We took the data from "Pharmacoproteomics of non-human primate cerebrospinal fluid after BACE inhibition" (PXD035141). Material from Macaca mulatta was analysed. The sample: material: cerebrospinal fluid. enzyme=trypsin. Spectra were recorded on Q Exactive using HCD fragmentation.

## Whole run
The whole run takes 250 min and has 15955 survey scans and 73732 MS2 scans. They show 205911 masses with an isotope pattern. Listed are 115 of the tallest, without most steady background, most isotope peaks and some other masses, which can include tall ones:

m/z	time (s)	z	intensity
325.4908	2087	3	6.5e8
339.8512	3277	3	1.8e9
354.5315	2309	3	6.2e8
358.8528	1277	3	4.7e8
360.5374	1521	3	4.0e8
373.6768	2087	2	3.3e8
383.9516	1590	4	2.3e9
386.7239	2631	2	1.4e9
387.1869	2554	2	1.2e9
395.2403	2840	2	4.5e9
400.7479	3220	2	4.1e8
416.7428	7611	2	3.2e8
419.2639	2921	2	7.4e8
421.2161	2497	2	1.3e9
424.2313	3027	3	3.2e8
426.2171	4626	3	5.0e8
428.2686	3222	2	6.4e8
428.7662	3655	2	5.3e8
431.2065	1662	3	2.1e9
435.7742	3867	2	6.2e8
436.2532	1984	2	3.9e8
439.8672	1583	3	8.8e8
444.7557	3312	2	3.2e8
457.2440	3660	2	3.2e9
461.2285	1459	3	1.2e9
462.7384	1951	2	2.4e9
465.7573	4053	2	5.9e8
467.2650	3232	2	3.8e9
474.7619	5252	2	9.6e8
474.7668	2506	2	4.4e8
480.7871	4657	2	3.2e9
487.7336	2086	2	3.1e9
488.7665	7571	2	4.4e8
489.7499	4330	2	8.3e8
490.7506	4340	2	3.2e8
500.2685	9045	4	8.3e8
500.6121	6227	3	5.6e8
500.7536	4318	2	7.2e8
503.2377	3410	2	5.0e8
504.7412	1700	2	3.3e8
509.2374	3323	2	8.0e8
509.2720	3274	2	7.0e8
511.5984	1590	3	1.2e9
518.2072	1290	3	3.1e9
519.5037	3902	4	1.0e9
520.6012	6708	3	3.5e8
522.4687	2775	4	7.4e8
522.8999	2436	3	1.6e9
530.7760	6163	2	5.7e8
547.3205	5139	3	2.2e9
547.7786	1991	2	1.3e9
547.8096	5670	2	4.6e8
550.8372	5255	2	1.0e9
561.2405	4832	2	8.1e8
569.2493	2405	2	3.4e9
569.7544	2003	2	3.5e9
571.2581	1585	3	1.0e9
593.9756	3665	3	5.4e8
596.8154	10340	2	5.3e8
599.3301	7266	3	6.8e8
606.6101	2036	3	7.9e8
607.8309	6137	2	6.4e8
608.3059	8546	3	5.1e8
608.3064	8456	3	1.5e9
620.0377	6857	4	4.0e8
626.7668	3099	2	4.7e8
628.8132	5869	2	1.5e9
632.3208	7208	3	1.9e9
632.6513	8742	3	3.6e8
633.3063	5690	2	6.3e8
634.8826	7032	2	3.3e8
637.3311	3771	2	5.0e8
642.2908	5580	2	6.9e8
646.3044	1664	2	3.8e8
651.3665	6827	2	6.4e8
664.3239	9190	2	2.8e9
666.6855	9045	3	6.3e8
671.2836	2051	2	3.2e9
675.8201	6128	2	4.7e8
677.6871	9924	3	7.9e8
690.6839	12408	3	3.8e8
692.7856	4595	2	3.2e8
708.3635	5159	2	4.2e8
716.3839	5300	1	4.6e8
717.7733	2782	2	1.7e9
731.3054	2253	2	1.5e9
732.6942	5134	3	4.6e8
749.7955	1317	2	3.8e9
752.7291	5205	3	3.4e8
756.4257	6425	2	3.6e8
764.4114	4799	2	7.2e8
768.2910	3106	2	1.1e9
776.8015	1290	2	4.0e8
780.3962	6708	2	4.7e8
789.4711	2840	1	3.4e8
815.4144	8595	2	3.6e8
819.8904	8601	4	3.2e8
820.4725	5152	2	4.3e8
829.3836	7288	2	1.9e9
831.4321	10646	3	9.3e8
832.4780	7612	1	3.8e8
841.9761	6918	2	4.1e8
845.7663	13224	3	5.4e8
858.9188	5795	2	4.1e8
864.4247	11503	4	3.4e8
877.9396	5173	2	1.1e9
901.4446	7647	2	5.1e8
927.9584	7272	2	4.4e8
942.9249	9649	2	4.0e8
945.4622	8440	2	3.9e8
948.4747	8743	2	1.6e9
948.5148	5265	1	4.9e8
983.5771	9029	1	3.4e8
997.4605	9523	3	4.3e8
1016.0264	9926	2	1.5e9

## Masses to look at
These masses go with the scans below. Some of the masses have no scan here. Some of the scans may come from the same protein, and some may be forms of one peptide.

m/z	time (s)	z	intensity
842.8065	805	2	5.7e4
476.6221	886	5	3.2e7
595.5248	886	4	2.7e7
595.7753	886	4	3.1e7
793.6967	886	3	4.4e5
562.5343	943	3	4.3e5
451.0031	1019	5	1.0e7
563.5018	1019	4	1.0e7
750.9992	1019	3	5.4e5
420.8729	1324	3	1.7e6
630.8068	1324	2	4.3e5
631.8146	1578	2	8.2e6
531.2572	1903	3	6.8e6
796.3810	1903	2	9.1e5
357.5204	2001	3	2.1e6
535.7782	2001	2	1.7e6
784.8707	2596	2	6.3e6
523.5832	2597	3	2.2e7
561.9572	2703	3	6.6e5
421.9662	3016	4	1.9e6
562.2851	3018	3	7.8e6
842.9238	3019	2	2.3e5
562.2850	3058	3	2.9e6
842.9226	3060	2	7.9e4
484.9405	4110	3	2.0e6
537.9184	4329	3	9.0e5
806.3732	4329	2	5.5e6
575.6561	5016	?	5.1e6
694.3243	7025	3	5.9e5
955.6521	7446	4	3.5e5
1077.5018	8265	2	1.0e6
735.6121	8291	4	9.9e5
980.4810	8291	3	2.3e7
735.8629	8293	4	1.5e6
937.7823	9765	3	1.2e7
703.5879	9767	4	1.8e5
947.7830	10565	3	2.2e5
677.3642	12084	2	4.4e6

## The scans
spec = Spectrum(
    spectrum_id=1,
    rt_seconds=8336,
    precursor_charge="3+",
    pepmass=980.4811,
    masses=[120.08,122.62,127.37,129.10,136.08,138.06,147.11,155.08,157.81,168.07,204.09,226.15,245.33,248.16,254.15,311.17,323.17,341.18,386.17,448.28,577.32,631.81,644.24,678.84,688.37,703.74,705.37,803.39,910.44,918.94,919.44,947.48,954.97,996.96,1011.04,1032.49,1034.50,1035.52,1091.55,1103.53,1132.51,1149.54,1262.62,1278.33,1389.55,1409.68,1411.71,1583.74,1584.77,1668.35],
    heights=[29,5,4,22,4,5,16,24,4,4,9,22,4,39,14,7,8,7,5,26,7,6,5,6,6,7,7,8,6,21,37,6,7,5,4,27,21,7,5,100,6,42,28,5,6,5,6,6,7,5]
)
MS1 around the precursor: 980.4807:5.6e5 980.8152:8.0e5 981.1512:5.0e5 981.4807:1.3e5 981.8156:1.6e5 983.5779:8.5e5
Matched peaks: 120.08 (Imm-F) | 129.10 (y1-H2O) | 147.11 (y1) | 155.08 (PG internal) | 226.15 (b2) | 248.16 (y2) | 254.15 (PGV internal) | 341.18 (PGVS internal) | 448.28 (y4) | 577.32 (y5) | 631.81 (y11^2) | 678.84 (b13^2) | 705.37 (y6) | 910.44 (y17-NH3^2) | 918.94 (y17^2) | 919.44 (y17^2 isotope) | 947.48 (y8) | 996.96 (b19^2) | 1032.49 (b9) | 1034.50 (y9) | 1103.53 (b10) | 1132.51 (y10-NH3) | 1149.54 (y10) | 1262.62 (y11) | 1409.68 (y12) | 1583.74 (y14)
Suggested sequence: KPSENTDFLAPGVSSFIDSNQQESITK, 0.99
From: SPARC-like protein 1 (SPARCL1, A0A5F7ZW39)

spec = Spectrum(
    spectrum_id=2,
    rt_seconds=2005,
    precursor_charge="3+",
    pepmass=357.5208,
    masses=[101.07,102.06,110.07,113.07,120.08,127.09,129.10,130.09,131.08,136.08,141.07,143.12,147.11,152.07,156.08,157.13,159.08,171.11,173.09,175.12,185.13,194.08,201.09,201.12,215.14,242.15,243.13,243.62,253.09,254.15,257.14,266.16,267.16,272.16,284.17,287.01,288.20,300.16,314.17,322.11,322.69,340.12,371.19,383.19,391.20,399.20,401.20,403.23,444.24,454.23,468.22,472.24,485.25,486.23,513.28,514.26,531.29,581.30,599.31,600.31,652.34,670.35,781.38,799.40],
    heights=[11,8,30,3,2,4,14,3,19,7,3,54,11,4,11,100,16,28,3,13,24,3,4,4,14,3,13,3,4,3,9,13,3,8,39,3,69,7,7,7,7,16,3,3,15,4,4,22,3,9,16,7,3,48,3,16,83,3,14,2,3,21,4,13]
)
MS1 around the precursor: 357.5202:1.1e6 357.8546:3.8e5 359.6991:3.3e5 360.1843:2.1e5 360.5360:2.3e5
Matched peaks: 102.06 (Imm-E) | 110.07 (Imm-H) | 129.10 (y1-H2O) | 130.09 (y1-NH3) | 131.08 (a2) | 141.07 (b2-H2O) | 147.11 (y1) | 159.08 (b2) | 243.62 (y4^2) | 254.15 (b3-H2O) | 272.16 (b3) | 284.17 (y2) | 300.16 (GLE internal) | 314.17 (LEA internal) | 322.11 (SN[Deamidated]H-H2O internal) | 340.12 (SN[Deamidated]H internal) | 371.19 (GLEA internal) | 383.19 (b4-H2O) | 391.20 (y7-H2O^2) | 399.20 (y3) | 401.20 (b4) | 444.24 (a5) | 454.23 (b5-H2O) | 468.22 (y4-H2O) | 472.24 (b5) | 485.25 (y9^2) | 486.23 (y4) | 581.30 (y5-H2O) | 599.31 (y5) | 652.34 (y6-H2O) | 670.35 (y6) | 781.38 (y7-H2O) | 799.40 (y7)
Suggested sequence: TGLEAISN[Deamidated]HK, 0.99
From: SPARC-like protein 1 (SPARCL1, A0A5F7ZW39)

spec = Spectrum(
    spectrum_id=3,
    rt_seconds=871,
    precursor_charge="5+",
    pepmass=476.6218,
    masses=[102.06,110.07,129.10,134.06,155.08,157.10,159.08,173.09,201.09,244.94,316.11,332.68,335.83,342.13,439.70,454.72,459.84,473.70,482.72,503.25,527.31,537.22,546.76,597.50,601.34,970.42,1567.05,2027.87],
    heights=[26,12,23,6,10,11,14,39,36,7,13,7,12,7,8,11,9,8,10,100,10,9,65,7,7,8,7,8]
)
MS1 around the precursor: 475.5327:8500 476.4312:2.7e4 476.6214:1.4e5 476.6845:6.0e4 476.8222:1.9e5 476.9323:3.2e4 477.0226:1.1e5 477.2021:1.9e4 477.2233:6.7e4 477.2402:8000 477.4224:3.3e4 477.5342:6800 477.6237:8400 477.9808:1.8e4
Matched peaks: 102.06 (Imm-E) | 110.07 (Imm-H) | 129.10 (y1-H2O) | 173.09 (a2) | 201.09 (b2) | 316.11 (b3) | 332.68 (y5^2) | 335.83 (y8^3) | 454.72 (y7^2) | 503.25 (y8^2) | 527.31 (y4) | 546.76 (y9^2) | 970.42 (b18^2)
Suggested sequence: AEDAENEKETAVSPEDHSHRK, 0.90
From: SPARC-like protein 1 (SPARCL1, A0A5F7ZW39)

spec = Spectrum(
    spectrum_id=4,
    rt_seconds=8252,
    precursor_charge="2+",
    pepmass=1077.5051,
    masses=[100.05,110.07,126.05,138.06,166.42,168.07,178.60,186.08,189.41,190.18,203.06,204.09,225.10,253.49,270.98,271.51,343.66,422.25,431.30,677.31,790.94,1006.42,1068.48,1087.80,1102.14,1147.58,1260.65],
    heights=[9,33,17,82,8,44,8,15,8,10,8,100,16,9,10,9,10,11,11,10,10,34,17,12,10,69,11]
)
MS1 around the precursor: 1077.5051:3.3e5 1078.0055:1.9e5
Matched peaks: 110.07 (Imm-H) | 225.10 (b2) | 1006.42 (b9) | 1068.48 (prec-NH3^2) | 1147.58 (y10) | 1260.65 (y11)
Suggested sequence: HSAGDDYFIPSQAFLEAER as its M+1 isotope, 0.60
From: SPARC-like protein 1 (SPARCL1, A0A5F7ZW39), if the peptide is right

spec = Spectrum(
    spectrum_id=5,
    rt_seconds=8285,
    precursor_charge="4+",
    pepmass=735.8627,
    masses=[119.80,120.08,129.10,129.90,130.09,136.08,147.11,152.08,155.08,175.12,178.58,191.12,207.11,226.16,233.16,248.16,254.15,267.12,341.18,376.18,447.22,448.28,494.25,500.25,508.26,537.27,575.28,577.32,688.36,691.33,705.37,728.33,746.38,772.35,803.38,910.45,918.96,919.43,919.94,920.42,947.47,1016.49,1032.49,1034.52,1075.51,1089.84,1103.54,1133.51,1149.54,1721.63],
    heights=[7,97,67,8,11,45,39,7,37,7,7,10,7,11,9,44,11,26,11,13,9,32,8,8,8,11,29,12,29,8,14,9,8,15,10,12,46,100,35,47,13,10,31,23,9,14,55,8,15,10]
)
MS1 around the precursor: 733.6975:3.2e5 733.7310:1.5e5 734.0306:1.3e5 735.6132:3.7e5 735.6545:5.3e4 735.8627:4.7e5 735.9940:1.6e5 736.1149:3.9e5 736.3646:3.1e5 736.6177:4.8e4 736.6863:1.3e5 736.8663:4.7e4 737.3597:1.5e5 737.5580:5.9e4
Matched peaks: 120.08 (Imm-F) | 129.10 (y1-H2O) | 130.09 (y1-NH3) | 147.11 (y1) | 155.08 (PG internal) | 226.16 (b2) | 248.16 (y2) | 254.15 (PGV internal) | 341.18 (PGVS internal) | 376.18 (DFL internal) | 448.28 (y4) | 575.28 (y10^2) | 577.32 (y5) | 688.36 (y6-NH3) | 705.37 (y6) | 772.35 (b7) | 910.45 (y17-NH3^2) | 918.96 (y17^2) | 919.43 (b8) | 947.47 (y8) | 1016.49 (y9-H2O) | 1032.49 (b9) | 1034.52 (y9) | 1103.54 (b10) | 1149.54 (y10)
Suggested sequence: KPSENTDFLAPGVSSFIDSNQQESITK as its M+1 isotope, 0.99
From: SPARC-like protein 1 (SPARCL1, A0A5F7ZW39)

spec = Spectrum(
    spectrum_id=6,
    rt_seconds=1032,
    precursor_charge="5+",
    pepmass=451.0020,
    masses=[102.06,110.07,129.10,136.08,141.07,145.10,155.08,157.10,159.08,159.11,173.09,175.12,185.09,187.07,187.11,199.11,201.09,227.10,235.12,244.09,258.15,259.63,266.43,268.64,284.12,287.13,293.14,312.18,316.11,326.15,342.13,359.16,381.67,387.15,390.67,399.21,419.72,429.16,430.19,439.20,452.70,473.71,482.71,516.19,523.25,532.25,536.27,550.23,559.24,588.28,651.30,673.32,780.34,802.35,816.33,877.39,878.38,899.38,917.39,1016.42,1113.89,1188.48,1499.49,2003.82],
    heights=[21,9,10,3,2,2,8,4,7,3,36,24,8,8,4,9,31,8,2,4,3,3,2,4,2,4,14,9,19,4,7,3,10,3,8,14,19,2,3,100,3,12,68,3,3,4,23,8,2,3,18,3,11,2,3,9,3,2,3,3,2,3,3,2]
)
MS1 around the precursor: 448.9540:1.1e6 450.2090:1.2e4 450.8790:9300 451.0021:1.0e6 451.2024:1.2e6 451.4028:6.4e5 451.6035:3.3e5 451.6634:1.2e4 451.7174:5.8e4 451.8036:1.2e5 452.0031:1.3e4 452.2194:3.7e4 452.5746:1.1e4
Against scan 3, this peptide measures about 128.10 Da lighter. The peaks in common include that scan's b2 and b3. Moved by the same mass, divided by the ion's charge: that scan's y4 to 399.21 (y3 here), y5^2 to 268.64 (y4^2 here), y7^2 to 390.67 (y6^2 here), y8^2 to 439.20 (y7^2 here), y8^3 to 293.14 (y7^3 here).
Matched peaks: 102.06 (Imm-E) | 110.07 (Imm-H) | 157.10 (SP-CO internal) | 159.08 (DA-CO internal) | 159.11 (VS-CO internal) | 173.09 (a2) | 175.12 (y1) | 185.09 (SP internal) | 187.07 (DA internal) | 187.11 (VS internal) | 199.11 (PE-CO internal) | 201.09 (b2) | 227.10 (PE internal) | 244.09 (EN internal) | 258.15 (EK internal) | 259.63 (y4-H2O^2) | 268.64 (y4^2) | 293.14 (y7^3) | 312.18 (y2) | 316.11 (b3) | 326.15 (y5^2) | 342.13 (PED internal) | 359.16 (a4) | 381.67 (y6-H2O^2) | 387.15 (b4) | 390.67 (y6^2) | 399.21 (y3) | 429.16 (SPED internal) | 430.19 (y7-H2O^2) | 439.20 (y7^2) | 473.71 (y8-H2O^2) | 482.71 (y8^2) | 516.19 (b5) | 523.25 (y9-H2O^2) | 532.25 (y9^2) | 536.27 (y4) | 550.23 (b10-H2O^2) | 559.24 (b10^2) | 651.30 (y5) | 780.34 (y6) | 877.39 (y7) | 1016.42 (b9)
Suggested sequence: AEDAENEKETAVSPEDHSHR, 0.99
From: SPARC-like protein 1 (SPARCL1, A0A5F7ZW39)

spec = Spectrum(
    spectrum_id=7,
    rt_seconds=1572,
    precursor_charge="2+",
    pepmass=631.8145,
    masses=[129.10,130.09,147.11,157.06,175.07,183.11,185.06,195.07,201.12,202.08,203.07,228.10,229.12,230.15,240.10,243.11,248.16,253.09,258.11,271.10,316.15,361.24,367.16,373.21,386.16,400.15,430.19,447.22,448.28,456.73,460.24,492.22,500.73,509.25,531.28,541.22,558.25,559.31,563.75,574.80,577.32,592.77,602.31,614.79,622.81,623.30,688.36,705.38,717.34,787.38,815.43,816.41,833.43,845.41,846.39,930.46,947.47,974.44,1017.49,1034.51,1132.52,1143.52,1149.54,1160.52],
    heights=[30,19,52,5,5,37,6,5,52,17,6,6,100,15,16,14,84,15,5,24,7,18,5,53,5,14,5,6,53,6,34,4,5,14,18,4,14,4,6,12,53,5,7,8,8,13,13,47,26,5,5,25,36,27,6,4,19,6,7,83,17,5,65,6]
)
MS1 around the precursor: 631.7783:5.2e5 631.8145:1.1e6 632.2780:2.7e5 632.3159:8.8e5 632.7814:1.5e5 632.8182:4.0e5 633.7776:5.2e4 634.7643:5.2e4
Against scan 1, the neutral mass is about 1676.81 Da lighter. The peaks in common include that scan's y1, y2, y4, y5, y6, y8, y9 and y10.
Matched peaks: 129.10 (y1-H2O) | 130.09 (y1-NH3) | 147.11 (y1) | 175.07 (DS-CO internal) | 185.06 (DS-H2O internal) | 201.12 (a2) | 202.08 (SN internal) | 203.07 (DS internal) | 229.12 (b2) | 230.15 (y2-H2O) | 240.10 (QE-H2O internal) | 243.11 (NQ internal) | 248.16 (y2) | 258.11 (QE internal) | 316.15 (b3) | 361.24 (y3) | 386.16 (QQE internal) | 430.19 (b4) | 448.28 (y4) | 509.25 (y9-NH3^2) | 541.22 (b5-NH3) | 558.25 (b5) | 559.31 (y5-H2O) | 577.32 (y5) | 622.81 (prec-H2O^2) | 623.30 (prec-NH3^2) | 688.36 (y6-NH3) | 705.38 (y6) | 815.43 (y7-H2O) | 816.41 (y7-NH3) | 833.43 (y7) | 947.47 (y8) | 1017.49 (y9-NH3) | 1034.51 (y9) | 1132.52 (y10-NH3) | 1149.54 (y10)
Suggested sequence: IDSNQQESITK, 0.99
From: SPARC-like protein 1 (SPARCL1, A0A5F7ZW39)

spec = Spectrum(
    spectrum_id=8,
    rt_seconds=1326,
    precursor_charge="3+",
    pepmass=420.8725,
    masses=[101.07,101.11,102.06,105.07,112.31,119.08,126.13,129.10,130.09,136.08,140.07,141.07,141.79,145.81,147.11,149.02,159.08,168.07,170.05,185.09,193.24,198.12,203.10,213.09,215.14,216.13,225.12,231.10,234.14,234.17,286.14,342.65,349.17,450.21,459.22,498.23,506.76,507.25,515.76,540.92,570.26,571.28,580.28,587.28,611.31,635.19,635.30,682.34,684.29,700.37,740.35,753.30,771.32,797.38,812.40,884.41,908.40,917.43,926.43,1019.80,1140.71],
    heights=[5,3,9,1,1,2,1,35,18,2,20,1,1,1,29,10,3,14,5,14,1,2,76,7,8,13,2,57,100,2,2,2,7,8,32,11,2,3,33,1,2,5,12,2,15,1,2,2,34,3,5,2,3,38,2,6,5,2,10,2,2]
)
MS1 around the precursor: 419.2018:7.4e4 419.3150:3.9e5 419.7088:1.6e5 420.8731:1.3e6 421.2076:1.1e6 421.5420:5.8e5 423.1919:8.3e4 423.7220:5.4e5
Matched peaks: 101.11 (Imm-K) | 102.06 (Imm-E) | 129.10 (y1-H2O) | 130.09 (y1-NH3) | 147.11 (y1) | 203.10 (a2) | 213.09 (b2-H2O) | 216.13 (y2-H2O) | 231.10 (b2) | 234.14 (y2) | 349.17 (y3) | 450.21 (y8-H2O^2) | 459.22 (y8^2) | 498.23 (PRED internal) | 506.76 (y9-H2O^2) | 515.76 (y9^2) | 571.28 (y10-H2O^2) | 580.28 (y10^2) | 684.29 (PREDAN[Deamidated] internal) | 917.43 (y8)
Suggested sequence: TELPREDAN[Deamidated]SK, 0.99
From: SPARC-like protein 1 (SPARCL1, A0A5F7ZW39)

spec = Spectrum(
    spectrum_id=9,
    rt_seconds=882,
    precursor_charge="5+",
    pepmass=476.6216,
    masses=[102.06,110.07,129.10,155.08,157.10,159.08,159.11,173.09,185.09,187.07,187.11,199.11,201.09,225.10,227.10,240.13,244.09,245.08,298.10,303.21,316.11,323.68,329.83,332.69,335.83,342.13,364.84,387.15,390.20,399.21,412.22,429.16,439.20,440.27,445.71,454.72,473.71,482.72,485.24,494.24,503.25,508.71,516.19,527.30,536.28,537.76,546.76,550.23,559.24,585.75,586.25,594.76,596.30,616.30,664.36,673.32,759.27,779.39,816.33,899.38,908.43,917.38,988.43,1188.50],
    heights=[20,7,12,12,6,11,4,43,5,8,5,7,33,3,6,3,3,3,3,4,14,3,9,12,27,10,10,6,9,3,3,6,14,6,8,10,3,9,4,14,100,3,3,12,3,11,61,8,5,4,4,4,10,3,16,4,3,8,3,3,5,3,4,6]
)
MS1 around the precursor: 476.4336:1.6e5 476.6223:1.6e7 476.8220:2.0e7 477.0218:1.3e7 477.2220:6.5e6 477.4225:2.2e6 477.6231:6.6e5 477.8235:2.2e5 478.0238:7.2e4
Same precursor as scan 3 and at about the same time. The peaks in common include scan 3's b2, b3, y4, y5^2, y7^2, y8^2, y8^3 and y9^2.
Matched peaks: 102.06 (Imm-E) | 110.07 (Imm-H) | 129.10 (y1-H2O) | 157.10 (SP-CO internal) | 159.08 (DA-CO internal) | 159.11 (VS-CO internal) | 173.09 (a2) | 185.09 (SP internal) | 187.07 (DA internal) | 187.11 (VS internal) | 199.11 (PE-CO internal) | 201.09 (b2) | 225.10 (HS internal) | 227.10 (PE internal) | 244.09 (EN internal) | 245.08 (ED internal) | 298.10 (b3-H2O) | 303.21 (y2) | 316.11 (b3) | 323.68 (y5-H2O^2) | 332.69 (y5^2) | 335.83 (y8^3) | 342.13 (PED internal) | 364.84 (y9^3) | 387.15 (b4) | 390.20 (y6^2) | 429.16 (SPED internal) | 440.27 (y3) | 445.71 (y7-H2O^2) | 454.72 (y7^2) | 494.24 (y8-H2O^2) | 503.25 (y8^2) | 508.71 (b9^2) | 516.19 (b5) | 527.30 (y4) | 537.76 (y9-H2O^2) | 546.76 (y9^2) | 550.23 (b10-H2O^2) | 559.24 (b10^2) | 585.75 (b11-H2O^2) | 586.25 (b11-H2O^2 isotope) | 594.76 (b11^2) | 596.30 (y10^2) | 664.36 (y5) | 759.27 (b7) | 779.39 (y6) | 908.43 (y7) | 1188.50 (b11)
Suggested sequence: AEDAENEKETAVSPEDHSHRK, 0.99
From: SPARC-like protein 1 (SPARCL1, A0A5F7ZW39)

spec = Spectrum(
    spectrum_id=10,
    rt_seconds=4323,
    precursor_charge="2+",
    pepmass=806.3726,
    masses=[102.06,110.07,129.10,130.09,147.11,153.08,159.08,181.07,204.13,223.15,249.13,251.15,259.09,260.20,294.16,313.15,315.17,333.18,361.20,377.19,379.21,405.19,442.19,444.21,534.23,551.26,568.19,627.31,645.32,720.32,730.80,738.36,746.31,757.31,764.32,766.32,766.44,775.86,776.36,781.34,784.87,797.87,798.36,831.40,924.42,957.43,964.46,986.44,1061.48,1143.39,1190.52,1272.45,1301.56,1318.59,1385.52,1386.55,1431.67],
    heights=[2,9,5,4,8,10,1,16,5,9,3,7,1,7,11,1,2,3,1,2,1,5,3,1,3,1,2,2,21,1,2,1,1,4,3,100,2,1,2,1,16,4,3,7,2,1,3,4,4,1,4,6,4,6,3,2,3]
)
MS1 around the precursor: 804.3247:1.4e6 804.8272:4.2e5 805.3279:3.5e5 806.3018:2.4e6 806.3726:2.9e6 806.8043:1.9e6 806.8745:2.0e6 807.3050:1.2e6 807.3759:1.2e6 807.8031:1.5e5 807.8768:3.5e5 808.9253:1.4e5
Matched peaks: 102.06 (Imm-E) | 110.07 (Imm-H) | 129.10 (y1-H2O) | 130.09 (y1-NH3) | 147.11 (y1) | 153.08 (a1) | 181.07 (b1) | 204.13 (y2) | 294.16 (b2) | 313.15 (PSQ internal) | 315.17 (y3-H2O) | 333.18 (y3) | 405.19 (b3-NH3) | 442.19 (PSQE internal) | 444.21 (y4-NH3) | 534.23 (b4-NH3) | 551.26 (b4) | 627.31 (y6-H2O) | 645.32 (y6) | 764.32 (b6-NH3) | 781.34 (b6) | 797.87 (prec-NH3^2) | 831.40 (y7) | 1061.48 (y9) | 1190.52 (y10) | 1301.56 (y11-NH3) | 1318.59 (y11) | 1431.67 (y12)
Suggested sequence: [Carbamyl]-HIQETEWPSQEGK, 0.90
From: SPARC-like protein 1 (SPARCL1, A0A5F7ZW39)

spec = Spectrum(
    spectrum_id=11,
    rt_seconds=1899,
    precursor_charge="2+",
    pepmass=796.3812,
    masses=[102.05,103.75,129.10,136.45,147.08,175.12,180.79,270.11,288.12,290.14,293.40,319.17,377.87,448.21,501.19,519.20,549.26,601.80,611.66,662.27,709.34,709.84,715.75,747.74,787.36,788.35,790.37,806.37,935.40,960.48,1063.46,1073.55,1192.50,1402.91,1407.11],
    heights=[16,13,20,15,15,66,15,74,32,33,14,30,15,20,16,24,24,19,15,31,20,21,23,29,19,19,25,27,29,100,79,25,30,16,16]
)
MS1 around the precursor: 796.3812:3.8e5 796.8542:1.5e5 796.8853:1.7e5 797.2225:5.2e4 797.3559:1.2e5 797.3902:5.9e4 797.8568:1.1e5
Matched peaks: 102.05 (Imm-E) | 147.08 (a2) | 175.12 (y1) | 290.14 (y2) | 501.19 (b5-H2O) | 519.20 (b5) | 601.80 (y10^2) | 662.27 (y5) | 709.34 (y12^2) | 709.84 (y12^2 isotope) | 790.37 (y6) | 960.48 (y8) | 1073.55 (y9)
Suggested sequence: SSSQELGLKDQEDR, 0.99
From: SPARC-like protein 1 (SPARCL1, A0A5F7ZW39)

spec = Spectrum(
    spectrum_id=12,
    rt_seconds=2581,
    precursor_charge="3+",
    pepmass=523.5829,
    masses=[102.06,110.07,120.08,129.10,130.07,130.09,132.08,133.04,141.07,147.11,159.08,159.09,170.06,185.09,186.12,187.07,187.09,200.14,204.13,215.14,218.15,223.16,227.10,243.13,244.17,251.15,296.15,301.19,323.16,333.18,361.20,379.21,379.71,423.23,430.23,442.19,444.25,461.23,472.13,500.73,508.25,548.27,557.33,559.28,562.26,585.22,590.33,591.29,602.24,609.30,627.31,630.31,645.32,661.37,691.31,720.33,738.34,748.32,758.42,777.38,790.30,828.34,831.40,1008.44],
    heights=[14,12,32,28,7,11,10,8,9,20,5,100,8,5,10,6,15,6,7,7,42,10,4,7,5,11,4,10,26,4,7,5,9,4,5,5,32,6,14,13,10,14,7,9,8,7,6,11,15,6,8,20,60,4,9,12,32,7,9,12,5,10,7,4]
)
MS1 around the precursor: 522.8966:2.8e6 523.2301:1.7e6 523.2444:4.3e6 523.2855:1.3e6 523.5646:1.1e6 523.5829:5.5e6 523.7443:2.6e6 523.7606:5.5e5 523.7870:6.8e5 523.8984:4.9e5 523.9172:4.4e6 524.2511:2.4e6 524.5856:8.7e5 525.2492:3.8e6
Compared with scan 10, this peptide measures about 43.00 Da lighter. Shared peaks include scan 10's y1, y2, y3, y6 and y7. Moved by the same mass: that scan's b2 to 251.15, b4 to 508.25, b6 to 738.34.
Matched peaks: 102.06 (Imm-E) | 110.07 (Imm-H) | 129.10 (y1-H2O) | 130.09 (y1-NH3) | 147.11 (y1) | 159.09 (Imm-W) | 185.09 (PS internal) | 186.12 (y2-H2O) | 187.07 (EG internal) | 204.13 (y2) | 223.16 (a2) | 251.15 (b2) | 296.15 (b5-H2O^2) | 323.16 (y6^2) | 333.18 (y3) | 361.20 (b3-H2O) | 379.21 (b3) | 442.19 (PSQE internal) | 461.23 (y4) | 508.25 (b4) | 548.27 (y5) | 591.29 (b5-H2O) | 609.30 (b5) | 627.31 (y6-H2O) | 645.32 (y6) | 720.33 (b6-H2O) | 738.34 (b6) | 831.40 (y7)
Suggested sequence: HIQETEWPSQEGK, 0.99
From: SPARC-like protein 1 (SPARCL1, A0A5F7ZW39)

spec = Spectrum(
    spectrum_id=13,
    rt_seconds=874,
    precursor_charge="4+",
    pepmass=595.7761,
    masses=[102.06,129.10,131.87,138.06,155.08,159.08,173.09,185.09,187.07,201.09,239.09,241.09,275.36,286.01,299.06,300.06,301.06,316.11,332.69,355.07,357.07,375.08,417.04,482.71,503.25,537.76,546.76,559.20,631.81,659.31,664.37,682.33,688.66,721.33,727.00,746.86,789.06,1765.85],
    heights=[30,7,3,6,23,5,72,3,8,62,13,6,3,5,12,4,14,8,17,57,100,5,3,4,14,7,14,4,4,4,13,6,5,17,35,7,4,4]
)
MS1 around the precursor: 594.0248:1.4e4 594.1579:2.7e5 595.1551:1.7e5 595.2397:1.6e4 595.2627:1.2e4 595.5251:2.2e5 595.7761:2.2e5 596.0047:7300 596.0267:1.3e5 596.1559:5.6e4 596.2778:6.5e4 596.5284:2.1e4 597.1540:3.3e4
Matched peaks: 102.06 (Imm-E) | 129.10 (y1-H2O) | 159.08 (DA-CO internal) | 173.09 (a2) | 187.07 (DA internal) | 201.09 (b2) | 316.11 (b3) | 332.69 (y5^2) | 503.25 (y8^2) | 537.76 (y9-H2O^2) | 546.76 (y9^2) | 631.81 (y11^2) | 664.37 (y5) | 682.33 (y12^2) | 688.66 (y18^3) | 727.00 (y19^3) | 746.86 (y13^2)
Suggested sequence: AEDAENEKETAVSPEDHSHRK as its M+1 isotope, 0.90
From: SPARC-like protein 1 (SPARCL1, A0A5F7ZW39)

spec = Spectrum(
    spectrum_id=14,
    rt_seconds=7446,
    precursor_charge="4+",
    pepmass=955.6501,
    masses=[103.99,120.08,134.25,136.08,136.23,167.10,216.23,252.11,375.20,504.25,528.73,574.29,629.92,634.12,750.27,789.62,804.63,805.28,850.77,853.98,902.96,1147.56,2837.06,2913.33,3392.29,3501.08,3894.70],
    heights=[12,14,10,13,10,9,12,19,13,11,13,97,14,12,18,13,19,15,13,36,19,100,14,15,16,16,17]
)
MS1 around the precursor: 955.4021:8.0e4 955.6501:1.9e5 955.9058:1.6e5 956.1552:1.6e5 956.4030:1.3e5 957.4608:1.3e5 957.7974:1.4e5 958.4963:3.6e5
Matched peaks: 120.08 (Imm-F) | 136.08 (Imm-Y) | 252.11 (b2) | 375.20 (y3) | 504.25 (y4) | 574.29 (y10^2) | 750.27 (b23^3) | 804.63 (b24^3) | 1147.56 (y10)
Suggested sequence: NHGADDDGGDDGDDGPRHSAGDDYFIPSQAFLEAER as its M+1 isotope, 0.60
From: SPARC-like protein 1 (SPARCL1, A0A5F7ZW39), if the peptide is right

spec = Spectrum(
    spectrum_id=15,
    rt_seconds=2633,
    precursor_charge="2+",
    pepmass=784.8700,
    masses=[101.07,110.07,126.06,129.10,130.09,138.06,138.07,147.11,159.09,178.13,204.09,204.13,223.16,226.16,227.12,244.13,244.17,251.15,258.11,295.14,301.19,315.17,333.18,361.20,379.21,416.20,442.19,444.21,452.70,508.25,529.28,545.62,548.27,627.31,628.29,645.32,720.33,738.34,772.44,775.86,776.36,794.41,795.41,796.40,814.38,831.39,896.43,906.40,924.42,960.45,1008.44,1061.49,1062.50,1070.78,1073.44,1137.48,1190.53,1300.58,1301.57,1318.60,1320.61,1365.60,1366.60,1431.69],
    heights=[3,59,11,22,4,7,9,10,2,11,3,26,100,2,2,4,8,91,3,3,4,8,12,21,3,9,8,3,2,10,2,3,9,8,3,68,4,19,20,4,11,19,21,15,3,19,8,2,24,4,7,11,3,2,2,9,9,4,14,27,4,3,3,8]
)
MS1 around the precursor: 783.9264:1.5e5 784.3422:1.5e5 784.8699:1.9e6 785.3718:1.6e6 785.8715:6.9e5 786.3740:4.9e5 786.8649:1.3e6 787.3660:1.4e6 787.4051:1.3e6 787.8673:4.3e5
The same neutral mass as scan 12, at another charge. The peaks in common include scan 12's b4, b6, y1, y2, y3, y5, y6 and y7.
Matched peaks: 101.07 (Imm-Q) | 110.07 (Imm-H) | 129.10 (y1-H2O) | 130.09 (y1-NH3) | 147.11 (y1) | 159.09 (Imm-W) | 204.13 (y2) | 223.16 (a2) | 251.15 (b2) | 258.11 (QE internal) | 315.17 (y3-H2O) | 333.18 (y3) | 361.20 (b3-H2O) | 379.21 (b3) | 416.20 (y7^2) | 442.19 (PSQE internal) | 444.21 (y4-NH3) | 508.25 (b4) | 548.27 (y5) | 627.31 (y6-H2O) | 628.29 (y6-NH3) | 645.32 (y6) | 720.33 (b6-H2O) | 738.34 (b6) | 775.86 (prec-H2O^2) | 776.36 (prec-NH3^2) | 814.38 (y7-NH3) | 831.39 (y7) | 896.43 (a7) | 906.40 (b7-H2O) | 924.42 (b7) | 960.45 (y8) | 1061.49 (y9) | 1190.53 (y10) | 1300.58 (y11-H2O) | 1301.57 (y11-NH3) | 1318.60 (y11) | 1365.60 (b11) | 1366.60 (b11 isotope) | 1431.69 (y12)
Suggested sequence: HIQETEWPSQEGK, 0.99
From: SPARC-like protein 1 (SPARCL1, A0A5F7ZW39)

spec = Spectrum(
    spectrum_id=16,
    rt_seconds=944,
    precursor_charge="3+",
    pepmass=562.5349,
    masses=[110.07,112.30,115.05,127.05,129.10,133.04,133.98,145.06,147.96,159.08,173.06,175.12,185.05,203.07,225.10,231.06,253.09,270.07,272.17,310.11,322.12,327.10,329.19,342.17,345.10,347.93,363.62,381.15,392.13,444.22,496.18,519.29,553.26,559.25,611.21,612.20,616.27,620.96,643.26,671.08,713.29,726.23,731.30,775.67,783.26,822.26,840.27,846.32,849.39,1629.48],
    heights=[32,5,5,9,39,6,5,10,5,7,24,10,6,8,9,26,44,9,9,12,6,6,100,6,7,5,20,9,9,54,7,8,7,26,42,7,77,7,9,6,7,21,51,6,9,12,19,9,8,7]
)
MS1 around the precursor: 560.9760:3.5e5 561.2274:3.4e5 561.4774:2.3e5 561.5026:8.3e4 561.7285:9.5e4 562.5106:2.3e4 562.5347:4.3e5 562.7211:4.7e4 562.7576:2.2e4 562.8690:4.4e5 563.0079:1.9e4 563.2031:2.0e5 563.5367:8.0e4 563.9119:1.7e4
Matched peaks: 110.07 (Imm-H) | 115.05 (GG internal) | 127.05 (b2^2) | 145.06 (DG-CO internal) | 173.06 (DG internal) | 175.12 (y1) | 203.07 (DD-CO internal) | 225.10 (a2) | 231.06 (DD internal) | 253.09 (b2) | 272.17 (y2) | 310.11 (b3) | 329.19 (y3) | 345.10 (DDGG internal) | 363.62 (b7^2) | 381.15 (b4) | 392.13 (b8^2) | 444.22 (y4) | 496.18 (b5) | 559.25 (y5) | 611.21 (b6) | 616.27 (y6) | 713.29 (y7-H2O) | 726.23 (b7) | 731.30 (y7) | 783.26 (b8) | 822.26 (b9-H2O) | 840.27 (b9) | 846.32 (y8)
Suggested sequence: N[Deamidated]HGADDDGGDDGDDGPR, 0.98
From: SPARC-like protein 1 (SPARCL1, A0A5F7ZW39)

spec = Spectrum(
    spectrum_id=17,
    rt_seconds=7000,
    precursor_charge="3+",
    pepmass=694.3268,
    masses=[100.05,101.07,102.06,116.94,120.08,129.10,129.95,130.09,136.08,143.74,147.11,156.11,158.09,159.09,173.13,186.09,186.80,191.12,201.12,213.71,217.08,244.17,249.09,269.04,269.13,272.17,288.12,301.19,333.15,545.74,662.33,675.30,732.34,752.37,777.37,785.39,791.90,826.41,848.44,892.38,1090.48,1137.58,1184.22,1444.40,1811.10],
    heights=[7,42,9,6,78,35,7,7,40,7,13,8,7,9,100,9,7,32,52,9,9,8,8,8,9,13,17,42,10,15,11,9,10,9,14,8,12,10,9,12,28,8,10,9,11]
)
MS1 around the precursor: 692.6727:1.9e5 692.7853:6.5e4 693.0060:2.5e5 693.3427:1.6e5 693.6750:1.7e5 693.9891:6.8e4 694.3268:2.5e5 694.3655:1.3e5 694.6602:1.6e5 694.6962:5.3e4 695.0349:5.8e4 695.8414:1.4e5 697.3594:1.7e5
Matched peaks: 102.06 (Imm-E) | 158.09 (y1-NH3) | 173.13 (a2) | 201.12 (b2) | 272.17 (y2) | 288.12 (SEA internal) | 545.74 (y10^2) | 662.33 (y6) | 892.38 (y8) | 1090.48 (y10)
Suggested sequence: TVSEALLM[Oxidation]EPTDDGTTMPR as its M+1 isotope, 0.80
From: SPARC-like protein 1 (SPARCL1, A0A5F7ZW39), if the peptide is right

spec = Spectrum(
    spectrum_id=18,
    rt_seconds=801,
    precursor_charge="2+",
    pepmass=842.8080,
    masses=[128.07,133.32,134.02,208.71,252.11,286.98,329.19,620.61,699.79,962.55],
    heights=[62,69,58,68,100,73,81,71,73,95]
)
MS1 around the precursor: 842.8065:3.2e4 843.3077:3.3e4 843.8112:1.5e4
Matched peaks: none
Suggested sequence: no confident match

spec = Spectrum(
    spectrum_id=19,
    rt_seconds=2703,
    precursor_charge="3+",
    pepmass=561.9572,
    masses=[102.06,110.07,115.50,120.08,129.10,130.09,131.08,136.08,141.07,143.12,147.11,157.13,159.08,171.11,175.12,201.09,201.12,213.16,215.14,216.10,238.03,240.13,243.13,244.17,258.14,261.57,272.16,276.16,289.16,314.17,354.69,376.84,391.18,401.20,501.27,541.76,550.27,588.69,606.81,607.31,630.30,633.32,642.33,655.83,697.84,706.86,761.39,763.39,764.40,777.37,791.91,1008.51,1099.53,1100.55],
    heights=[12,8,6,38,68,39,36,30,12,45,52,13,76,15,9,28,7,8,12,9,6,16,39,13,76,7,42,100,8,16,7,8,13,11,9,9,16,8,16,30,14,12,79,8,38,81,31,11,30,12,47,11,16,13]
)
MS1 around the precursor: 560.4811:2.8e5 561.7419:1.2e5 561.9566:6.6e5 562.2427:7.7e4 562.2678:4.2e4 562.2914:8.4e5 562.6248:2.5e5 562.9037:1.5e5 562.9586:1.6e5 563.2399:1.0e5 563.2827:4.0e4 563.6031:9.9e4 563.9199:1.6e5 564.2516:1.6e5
Against scan 2, this peptide measures about 613.31 Da heavier. Recurring here: that scan's b2, b3, b4 and y1. Moved by the same mass, divided by the ion's charge: that scan's y4 to 1099.53 (y9 here), y4^2 to 550.27 (y9^2 here), y9^2 to 791.91 (y14^2 here).
Matched peaks: 102.06 (Imm-E) | 110.07 (Imm-H) | 129.10 (y1-H2O) | 130.09 (y1-NH3) | 131.08 (a2) | 141.07 (b2-H2O) | 143.12 (GL-CO internal) | 147.11 (y1) | 159.08 (b2) | 171.11 (GL internal) | 201.09 (EA internal) | 201.12 (IS internal) | 215.14 (LE-CO internal) | 243.13 (LE internal) | 244.17 (a3) | 258.14 (y2-H2O) | 272.16 (b3) | 276.16 (y2) | 314.17 (LEA internal) | 391.18 (y3) | 401.20 (b4) | 541.76 (y9-NH3^2) | 550.27 (y9^2) | 606.81 (y10^2) | 633.32 (y5) | 642.33 (y11^2) | 697.84 (y12-H2O^2) | 706.86 (y12^2) | 761.39 (y6) | 763.39 (y13^2) | 791.91 (y14^2) | 1099.53 (y9)
Suggested sequence: TGLEAISNHKEIDEK, 0.99
From: SPARC-like protein 1 (SPARCL1, A0A5F7ZW39)

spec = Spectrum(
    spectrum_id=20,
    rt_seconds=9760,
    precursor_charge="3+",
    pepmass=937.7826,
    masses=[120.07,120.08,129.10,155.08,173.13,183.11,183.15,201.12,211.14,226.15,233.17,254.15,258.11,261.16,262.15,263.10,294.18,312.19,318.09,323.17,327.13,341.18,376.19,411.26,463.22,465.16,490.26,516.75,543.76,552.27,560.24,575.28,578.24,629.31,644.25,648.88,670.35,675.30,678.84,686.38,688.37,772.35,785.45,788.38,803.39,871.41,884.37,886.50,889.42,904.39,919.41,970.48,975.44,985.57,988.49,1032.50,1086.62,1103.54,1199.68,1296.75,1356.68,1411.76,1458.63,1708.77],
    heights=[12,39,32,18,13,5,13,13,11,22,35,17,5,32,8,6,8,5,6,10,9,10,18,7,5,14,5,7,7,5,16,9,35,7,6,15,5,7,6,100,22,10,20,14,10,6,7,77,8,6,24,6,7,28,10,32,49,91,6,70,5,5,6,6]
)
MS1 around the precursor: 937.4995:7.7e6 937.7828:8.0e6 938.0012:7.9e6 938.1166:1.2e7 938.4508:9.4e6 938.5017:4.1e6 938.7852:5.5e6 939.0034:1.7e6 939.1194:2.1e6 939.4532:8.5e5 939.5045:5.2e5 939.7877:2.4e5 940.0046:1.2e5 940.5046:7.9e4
Relative to scan 1, this peptide measures about 128.10 Da lighter. The peaks in common include scan 1's b2, b9, b10 and b13^2. Moved by the same mass: scan 1's y2 to 120.07 (y1 here).
Matched peaks: 120.07 (y1) | 120.08 (Imm-F) | 226.15 (b2) | 254.15 (PGV internal) | 341.18 (PGVS internal) | 376.19 (DFL internal) | 463.22 (SFID internal) | 516.75 (b9^2) | 543.76 (b10-NH3^2) | 552.27 (b10^2) | 575.28 (PGVSSF internal) | 629.31 (b12^2) | 644.25 (PSENTD internal) | 678.84 (b13^2) | 772.35 (b7) | 919.41 (b8) | 1032.50 (b9) | 1103.54 (b10) | 1356.68 (b13) | 1708.77 (y16)
Suggested sequence: KPSENTDFLAPGVSSFIDSNQQESIT, 0.90
From: SPARC-like protein 1 (SPARCL1, A0A5F7ZW39)

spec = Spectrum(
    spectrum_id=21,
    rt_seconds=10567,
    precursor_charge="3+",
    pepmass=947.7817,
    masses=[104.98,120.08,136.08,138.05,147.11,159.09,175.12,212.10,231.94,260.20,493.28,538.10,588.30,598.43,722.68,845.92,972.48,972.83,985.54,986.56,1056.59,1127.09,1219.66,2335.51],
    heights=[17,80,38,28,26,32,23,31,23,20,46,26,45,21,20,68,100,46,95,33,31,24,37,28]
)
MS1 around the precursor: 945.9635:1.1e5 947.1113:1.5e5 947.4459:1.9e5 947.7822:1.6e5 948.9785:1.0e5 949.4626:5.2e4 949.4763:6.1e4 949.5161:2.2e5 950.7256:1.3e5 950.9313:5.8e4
Matched peaks: 120.08 (Imm-F) | 136.08 (Imm-Y) | 147.11 (y1) | 260.20 (y2) | 493.28 (y9^2) | 985.54 (y9) | 1056.59 (y10) | 1219.66 (y11)
Suggested sequence: DQEDRDGDFSVNLEYAPTEGILDIK as its M+2 isotope, 0.55
From: SPARC-like protein 1 (SPARCL1, A0A5F7ZW39), if the peptide is right

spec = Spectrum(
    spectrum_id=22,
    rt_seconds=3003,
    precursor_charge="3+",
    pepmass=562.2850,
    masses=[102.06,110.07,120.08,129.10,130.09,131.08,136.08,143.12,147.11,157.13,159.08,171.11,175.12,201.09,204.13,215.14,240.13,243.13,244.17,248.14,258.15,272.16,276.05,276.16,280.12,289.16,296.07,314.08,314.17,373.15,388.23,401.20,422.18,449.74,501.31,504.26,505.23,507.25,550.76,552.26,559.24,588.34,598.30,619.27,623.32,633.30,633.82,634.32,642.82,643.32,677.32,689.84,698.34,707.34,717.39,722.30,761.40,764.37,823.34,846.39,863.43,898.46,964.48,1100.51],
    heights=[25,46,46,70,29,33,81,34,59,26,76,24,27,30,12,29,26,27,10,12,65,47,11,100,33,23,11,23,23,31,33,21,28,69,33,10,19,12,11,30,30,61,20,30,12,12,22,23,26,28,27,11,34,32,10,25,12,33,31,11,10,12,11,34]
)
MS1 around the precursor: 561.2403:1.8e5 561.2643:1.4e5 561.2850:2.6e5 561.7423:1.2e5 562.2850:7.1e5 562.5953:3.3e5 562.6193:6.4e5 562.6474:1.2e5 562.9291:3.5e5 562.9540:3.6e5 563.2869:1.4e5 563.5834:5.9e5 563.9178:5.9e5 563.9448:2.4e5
Against scan 19, the neutral mass is about 0.98 Da heavier. Shared peaks include that scan's b2, b3, b4, y1, y2 and y6. Shifted by that mass, divided by the ion's charge: scan 19's y9 to 1100.51, y9^2 to 550.76, y11^2 to 642.82, y12^2 to 707.34.
Matched peaks: 102.06 (Imm-E) | 110.07 (Imm-H) | 129.10 (y1-H2O) | 130.09 (y1-NH3) | 131.08 (a2) | 143.12 (GL-CO internal) | 147.11 (y1) | 159.08 (b2) | 171.11 (GL internal) | 201.09 (EA internal) | 215.14 (LE-CO internal) | 243.13 (LE internal) | 244.17 (a3) | 258.15 (y2-H2O) | 272.16 (b3) | 276.16 (y2) | 314.17 (LEA internal) | 401.20 (b4) | 449.74 (y7^2) | 504.26 (y4) | 507.25 (y8^2) | 550.76 (y9^2) | 598.30 (y10-H2O^2) | 633.30 (y5) | 633.82 (y11-H2O^2) | 634.32 (y11-NH3^2) | 642.82 (y11^2) | 643.32 (y11^2 isotope) | 698.34 (y12-H2O^2) | 707.34 (y12^2) | 761.40 (y6) | 898.46 (y7) | 1100.51 (y9)
Suggested sequence: TGLEAISN[Deamidated]HKEIDEK, 0.99
From: SPARC-like protein 1 (SPARCL1, A0A5F7ZW39)

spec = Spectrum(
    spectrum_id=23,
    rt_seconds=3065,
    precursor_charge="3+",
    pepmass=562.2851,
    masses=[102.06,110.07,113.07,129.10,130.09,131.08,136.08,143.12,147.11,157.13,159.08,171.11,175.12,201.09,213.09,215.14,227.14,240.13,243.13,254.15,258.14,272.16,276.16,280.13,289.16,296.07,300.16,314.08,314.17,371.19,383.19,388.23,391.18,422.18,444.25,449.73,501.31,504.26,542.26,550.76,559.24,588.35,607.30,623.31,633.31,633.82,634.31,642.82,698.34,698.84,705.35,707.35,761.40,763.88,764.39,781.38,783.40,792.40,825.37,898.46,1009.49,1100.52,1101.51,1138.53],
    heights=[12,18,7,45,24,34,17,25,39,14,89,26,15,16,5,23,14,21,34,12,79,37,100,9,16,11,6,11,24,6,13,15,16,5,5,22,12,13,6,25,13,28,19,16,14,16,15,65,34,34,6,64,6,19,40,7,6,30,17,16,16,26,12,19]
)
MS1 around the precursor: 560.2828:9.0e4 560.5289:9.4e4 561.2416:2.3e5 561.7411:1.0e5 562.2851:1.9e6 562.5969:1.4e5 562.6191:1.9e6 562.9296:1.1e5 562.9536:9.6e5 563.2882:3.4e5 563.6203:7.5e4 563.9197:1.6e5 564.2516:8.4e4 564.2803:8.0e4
The same precursor as scan 22. Recurring here: that scan's y5, y6, y7, y7^2, y9, y9^2, y11^2 and y12^2.
Matched peaks: 102.06 (Imm-E) | 110.07 (Imm-H) | 129.10 (y1-H2O) | 130.09 (y1-NH3) | 131.08 (a2) | 143.12 (GL-CO internal) | 147.11 (y1) | 159.08 (b2) | 171.11 (GL internal) | 201.09 (EA internal) | 215.14 (LE-CO internal) | 243.13 (LE internal) | 254.15 (b3-H2O) | 258.14 (y2-H2O) | 272.16 (b3) | 276.16 (y2) | 300.16 (GLE internal) | 314.17 (LEA internal) | 371.19 (GLEA internal) | 383.19 (b4-H2O) | 391.18 (y3) | 449.73 (y7^2) | 504.26 (y4) | 550.76 (y9^2) | 607.30 (y10^2) | 633.31 (y5) | 633.82 (y11-H2O^2) | 634.31 (y11-NH3^2) | 642.82 (y11^2) | 698.34 (y12-H2O^2) | 698.84 (y12-H2O^2 isotope) | 705.35 (b13^2) | 707.35 (y12^2) | 761.40 (y6) | 763.88 (y13^2) | 783.40 (y14-H2O^2) | 792.40 (y14^2) | 898.46 (y7) | 1100.52 (y9)
Suggested sequence: TGLEAISN[Deamidated]HKEIDEK, 0.98
From: SPARC-like protein 1 (SPARCL1, A0A5F7ZW39)

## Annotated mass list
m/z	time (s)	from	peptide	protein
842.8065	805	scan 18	unassigned	-
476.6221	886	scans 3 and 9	AEDAENEKETAVSPEDHSHRK	SPARCL1
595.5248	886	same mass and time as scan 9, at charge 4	AEDAENEKETAVSPEDHSHRK	SPARCL1
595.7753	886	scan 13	AEDAENEKETAVSPEDHSHRK as its M+1 isotope	SPARCL1
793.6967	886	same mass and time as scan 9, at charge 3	AEDAENEKETAVSPEDHSHRK	SPARCL1
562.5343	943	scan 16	N[Deamidated]HGADDDGGDDGDDGPR	SPARCL1
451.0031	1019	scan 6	AEDAENEKETAVSPEDHSHR	SPARCL1
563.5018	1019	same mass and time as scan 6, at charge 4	AEDAENEKETAVSPEDHSHR	SPARCL1
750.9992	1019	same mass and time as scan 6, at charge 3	AEDAENEKETAVSPEDHSHR	SPARCL1
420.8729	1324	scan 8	TELPREDAN[Deamidated]SK	SPARCL1
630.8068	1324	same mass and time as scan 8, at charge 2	TELPREDAN[Deamidated]SK	SPARCL1
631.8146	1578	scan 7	IDSNQQESITK	SPARCL1
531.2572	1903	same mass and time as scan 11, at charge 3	SSSQELGLKDQEDR	SPARCL1
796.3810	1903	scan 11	SSSQELGLKDQEDR	SPARCL1
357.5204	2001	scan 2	TGLEAISN[Deamidated]HK	SPARCL1
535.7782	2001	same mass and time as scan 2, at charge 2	TGLEAISN[Deamidated]HK	SPARCL1
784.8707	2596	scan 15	HIQETEWPSQEGK	SPARCL1
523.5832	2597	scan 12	HIQETEWPSQEGK	SPARCL1
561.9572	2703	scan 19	TGLEAISNHKEIDEK	SPARCL1
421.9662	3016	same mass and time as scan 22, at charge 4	TGLEAISN[Deamidated]HKEIDEK	SPARCL1
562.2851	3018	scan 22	TGLEAISN[Deamidated]HKEIDEK	SPARCL1
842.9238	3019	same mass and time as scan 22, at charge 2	TGLEAISN[Deamidated]HKEIDEK	SPARCL1
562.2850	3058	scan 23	TGLEAISN[Deamidated]HKEIDEK	SPARCL1
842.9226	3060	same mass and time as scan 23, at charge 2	TGLEAISN[Deamidated]HKEIDEK	SPARCL1
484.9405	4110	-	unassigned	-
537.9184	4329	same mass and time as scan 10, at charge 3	[Carbamyl]-HIQETEWPSQEGK	SPARCL1
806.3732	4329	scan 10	[Carbamyl]-HIQETEWPSQEGK	SPARCL1
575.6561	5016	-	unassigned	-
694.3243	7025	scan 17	TVSEALLM[Oxidation]EPTDDGTTMPR as its M+1 isotope (uncertain)	SPARCL1, if the peptide is right
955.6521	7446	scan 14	NHGADDDGGDDGDDGPRHSAGDDYFIPSQAFLEAER as its M+1 isotope (uncertain)	SPARCL1, if the peptide is right
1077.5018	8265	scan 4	HSAGDDYFIPSQAFLEAER as its M+1 isotope (uncertain)	SPARCL1, if the peptide is right
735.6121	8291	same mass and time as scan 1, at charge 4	KPSENTDFLAPGVSSFIDSNQQESITK	SPARCL1
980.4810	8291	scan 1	KPSENTDFLAPGVSSFIDSNQQESITK	SPARCL1
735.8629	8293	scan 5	KPSENTDFLAPGVSSFIDSNQQESITK as its M+1 isotope	SPARCL1
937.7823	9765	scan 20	KPSENTDFLAPGVSSFIDSNQQESIT	SPARCL1
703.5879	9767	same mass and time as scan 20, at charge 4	KPSENTDFLAPGVSSFIDSNQQESIT	SPARCL1
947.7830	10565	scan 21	DQEDRDGDFSVNLEYAPTEGILDIK as its M+2 isotope (uncertain)	SPARCL1, if the peptide is right
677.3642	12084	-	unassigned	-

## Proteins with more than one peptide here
- Scans 1, 2, 3, 5, 6, 7, 8, 9, 10, 11, 12, 13, 15, 16, 19, 20, 22 and 23: 11 peptides of SPARC-like protein 1 (SPARCL1, A0A5F7ZW39). These scans cover residues 52-72, 95-108, 138-164, 227-237, 293-320 and 340-356 of its 666 residues. Scans 4, 14, 17 and 21 may belong here too.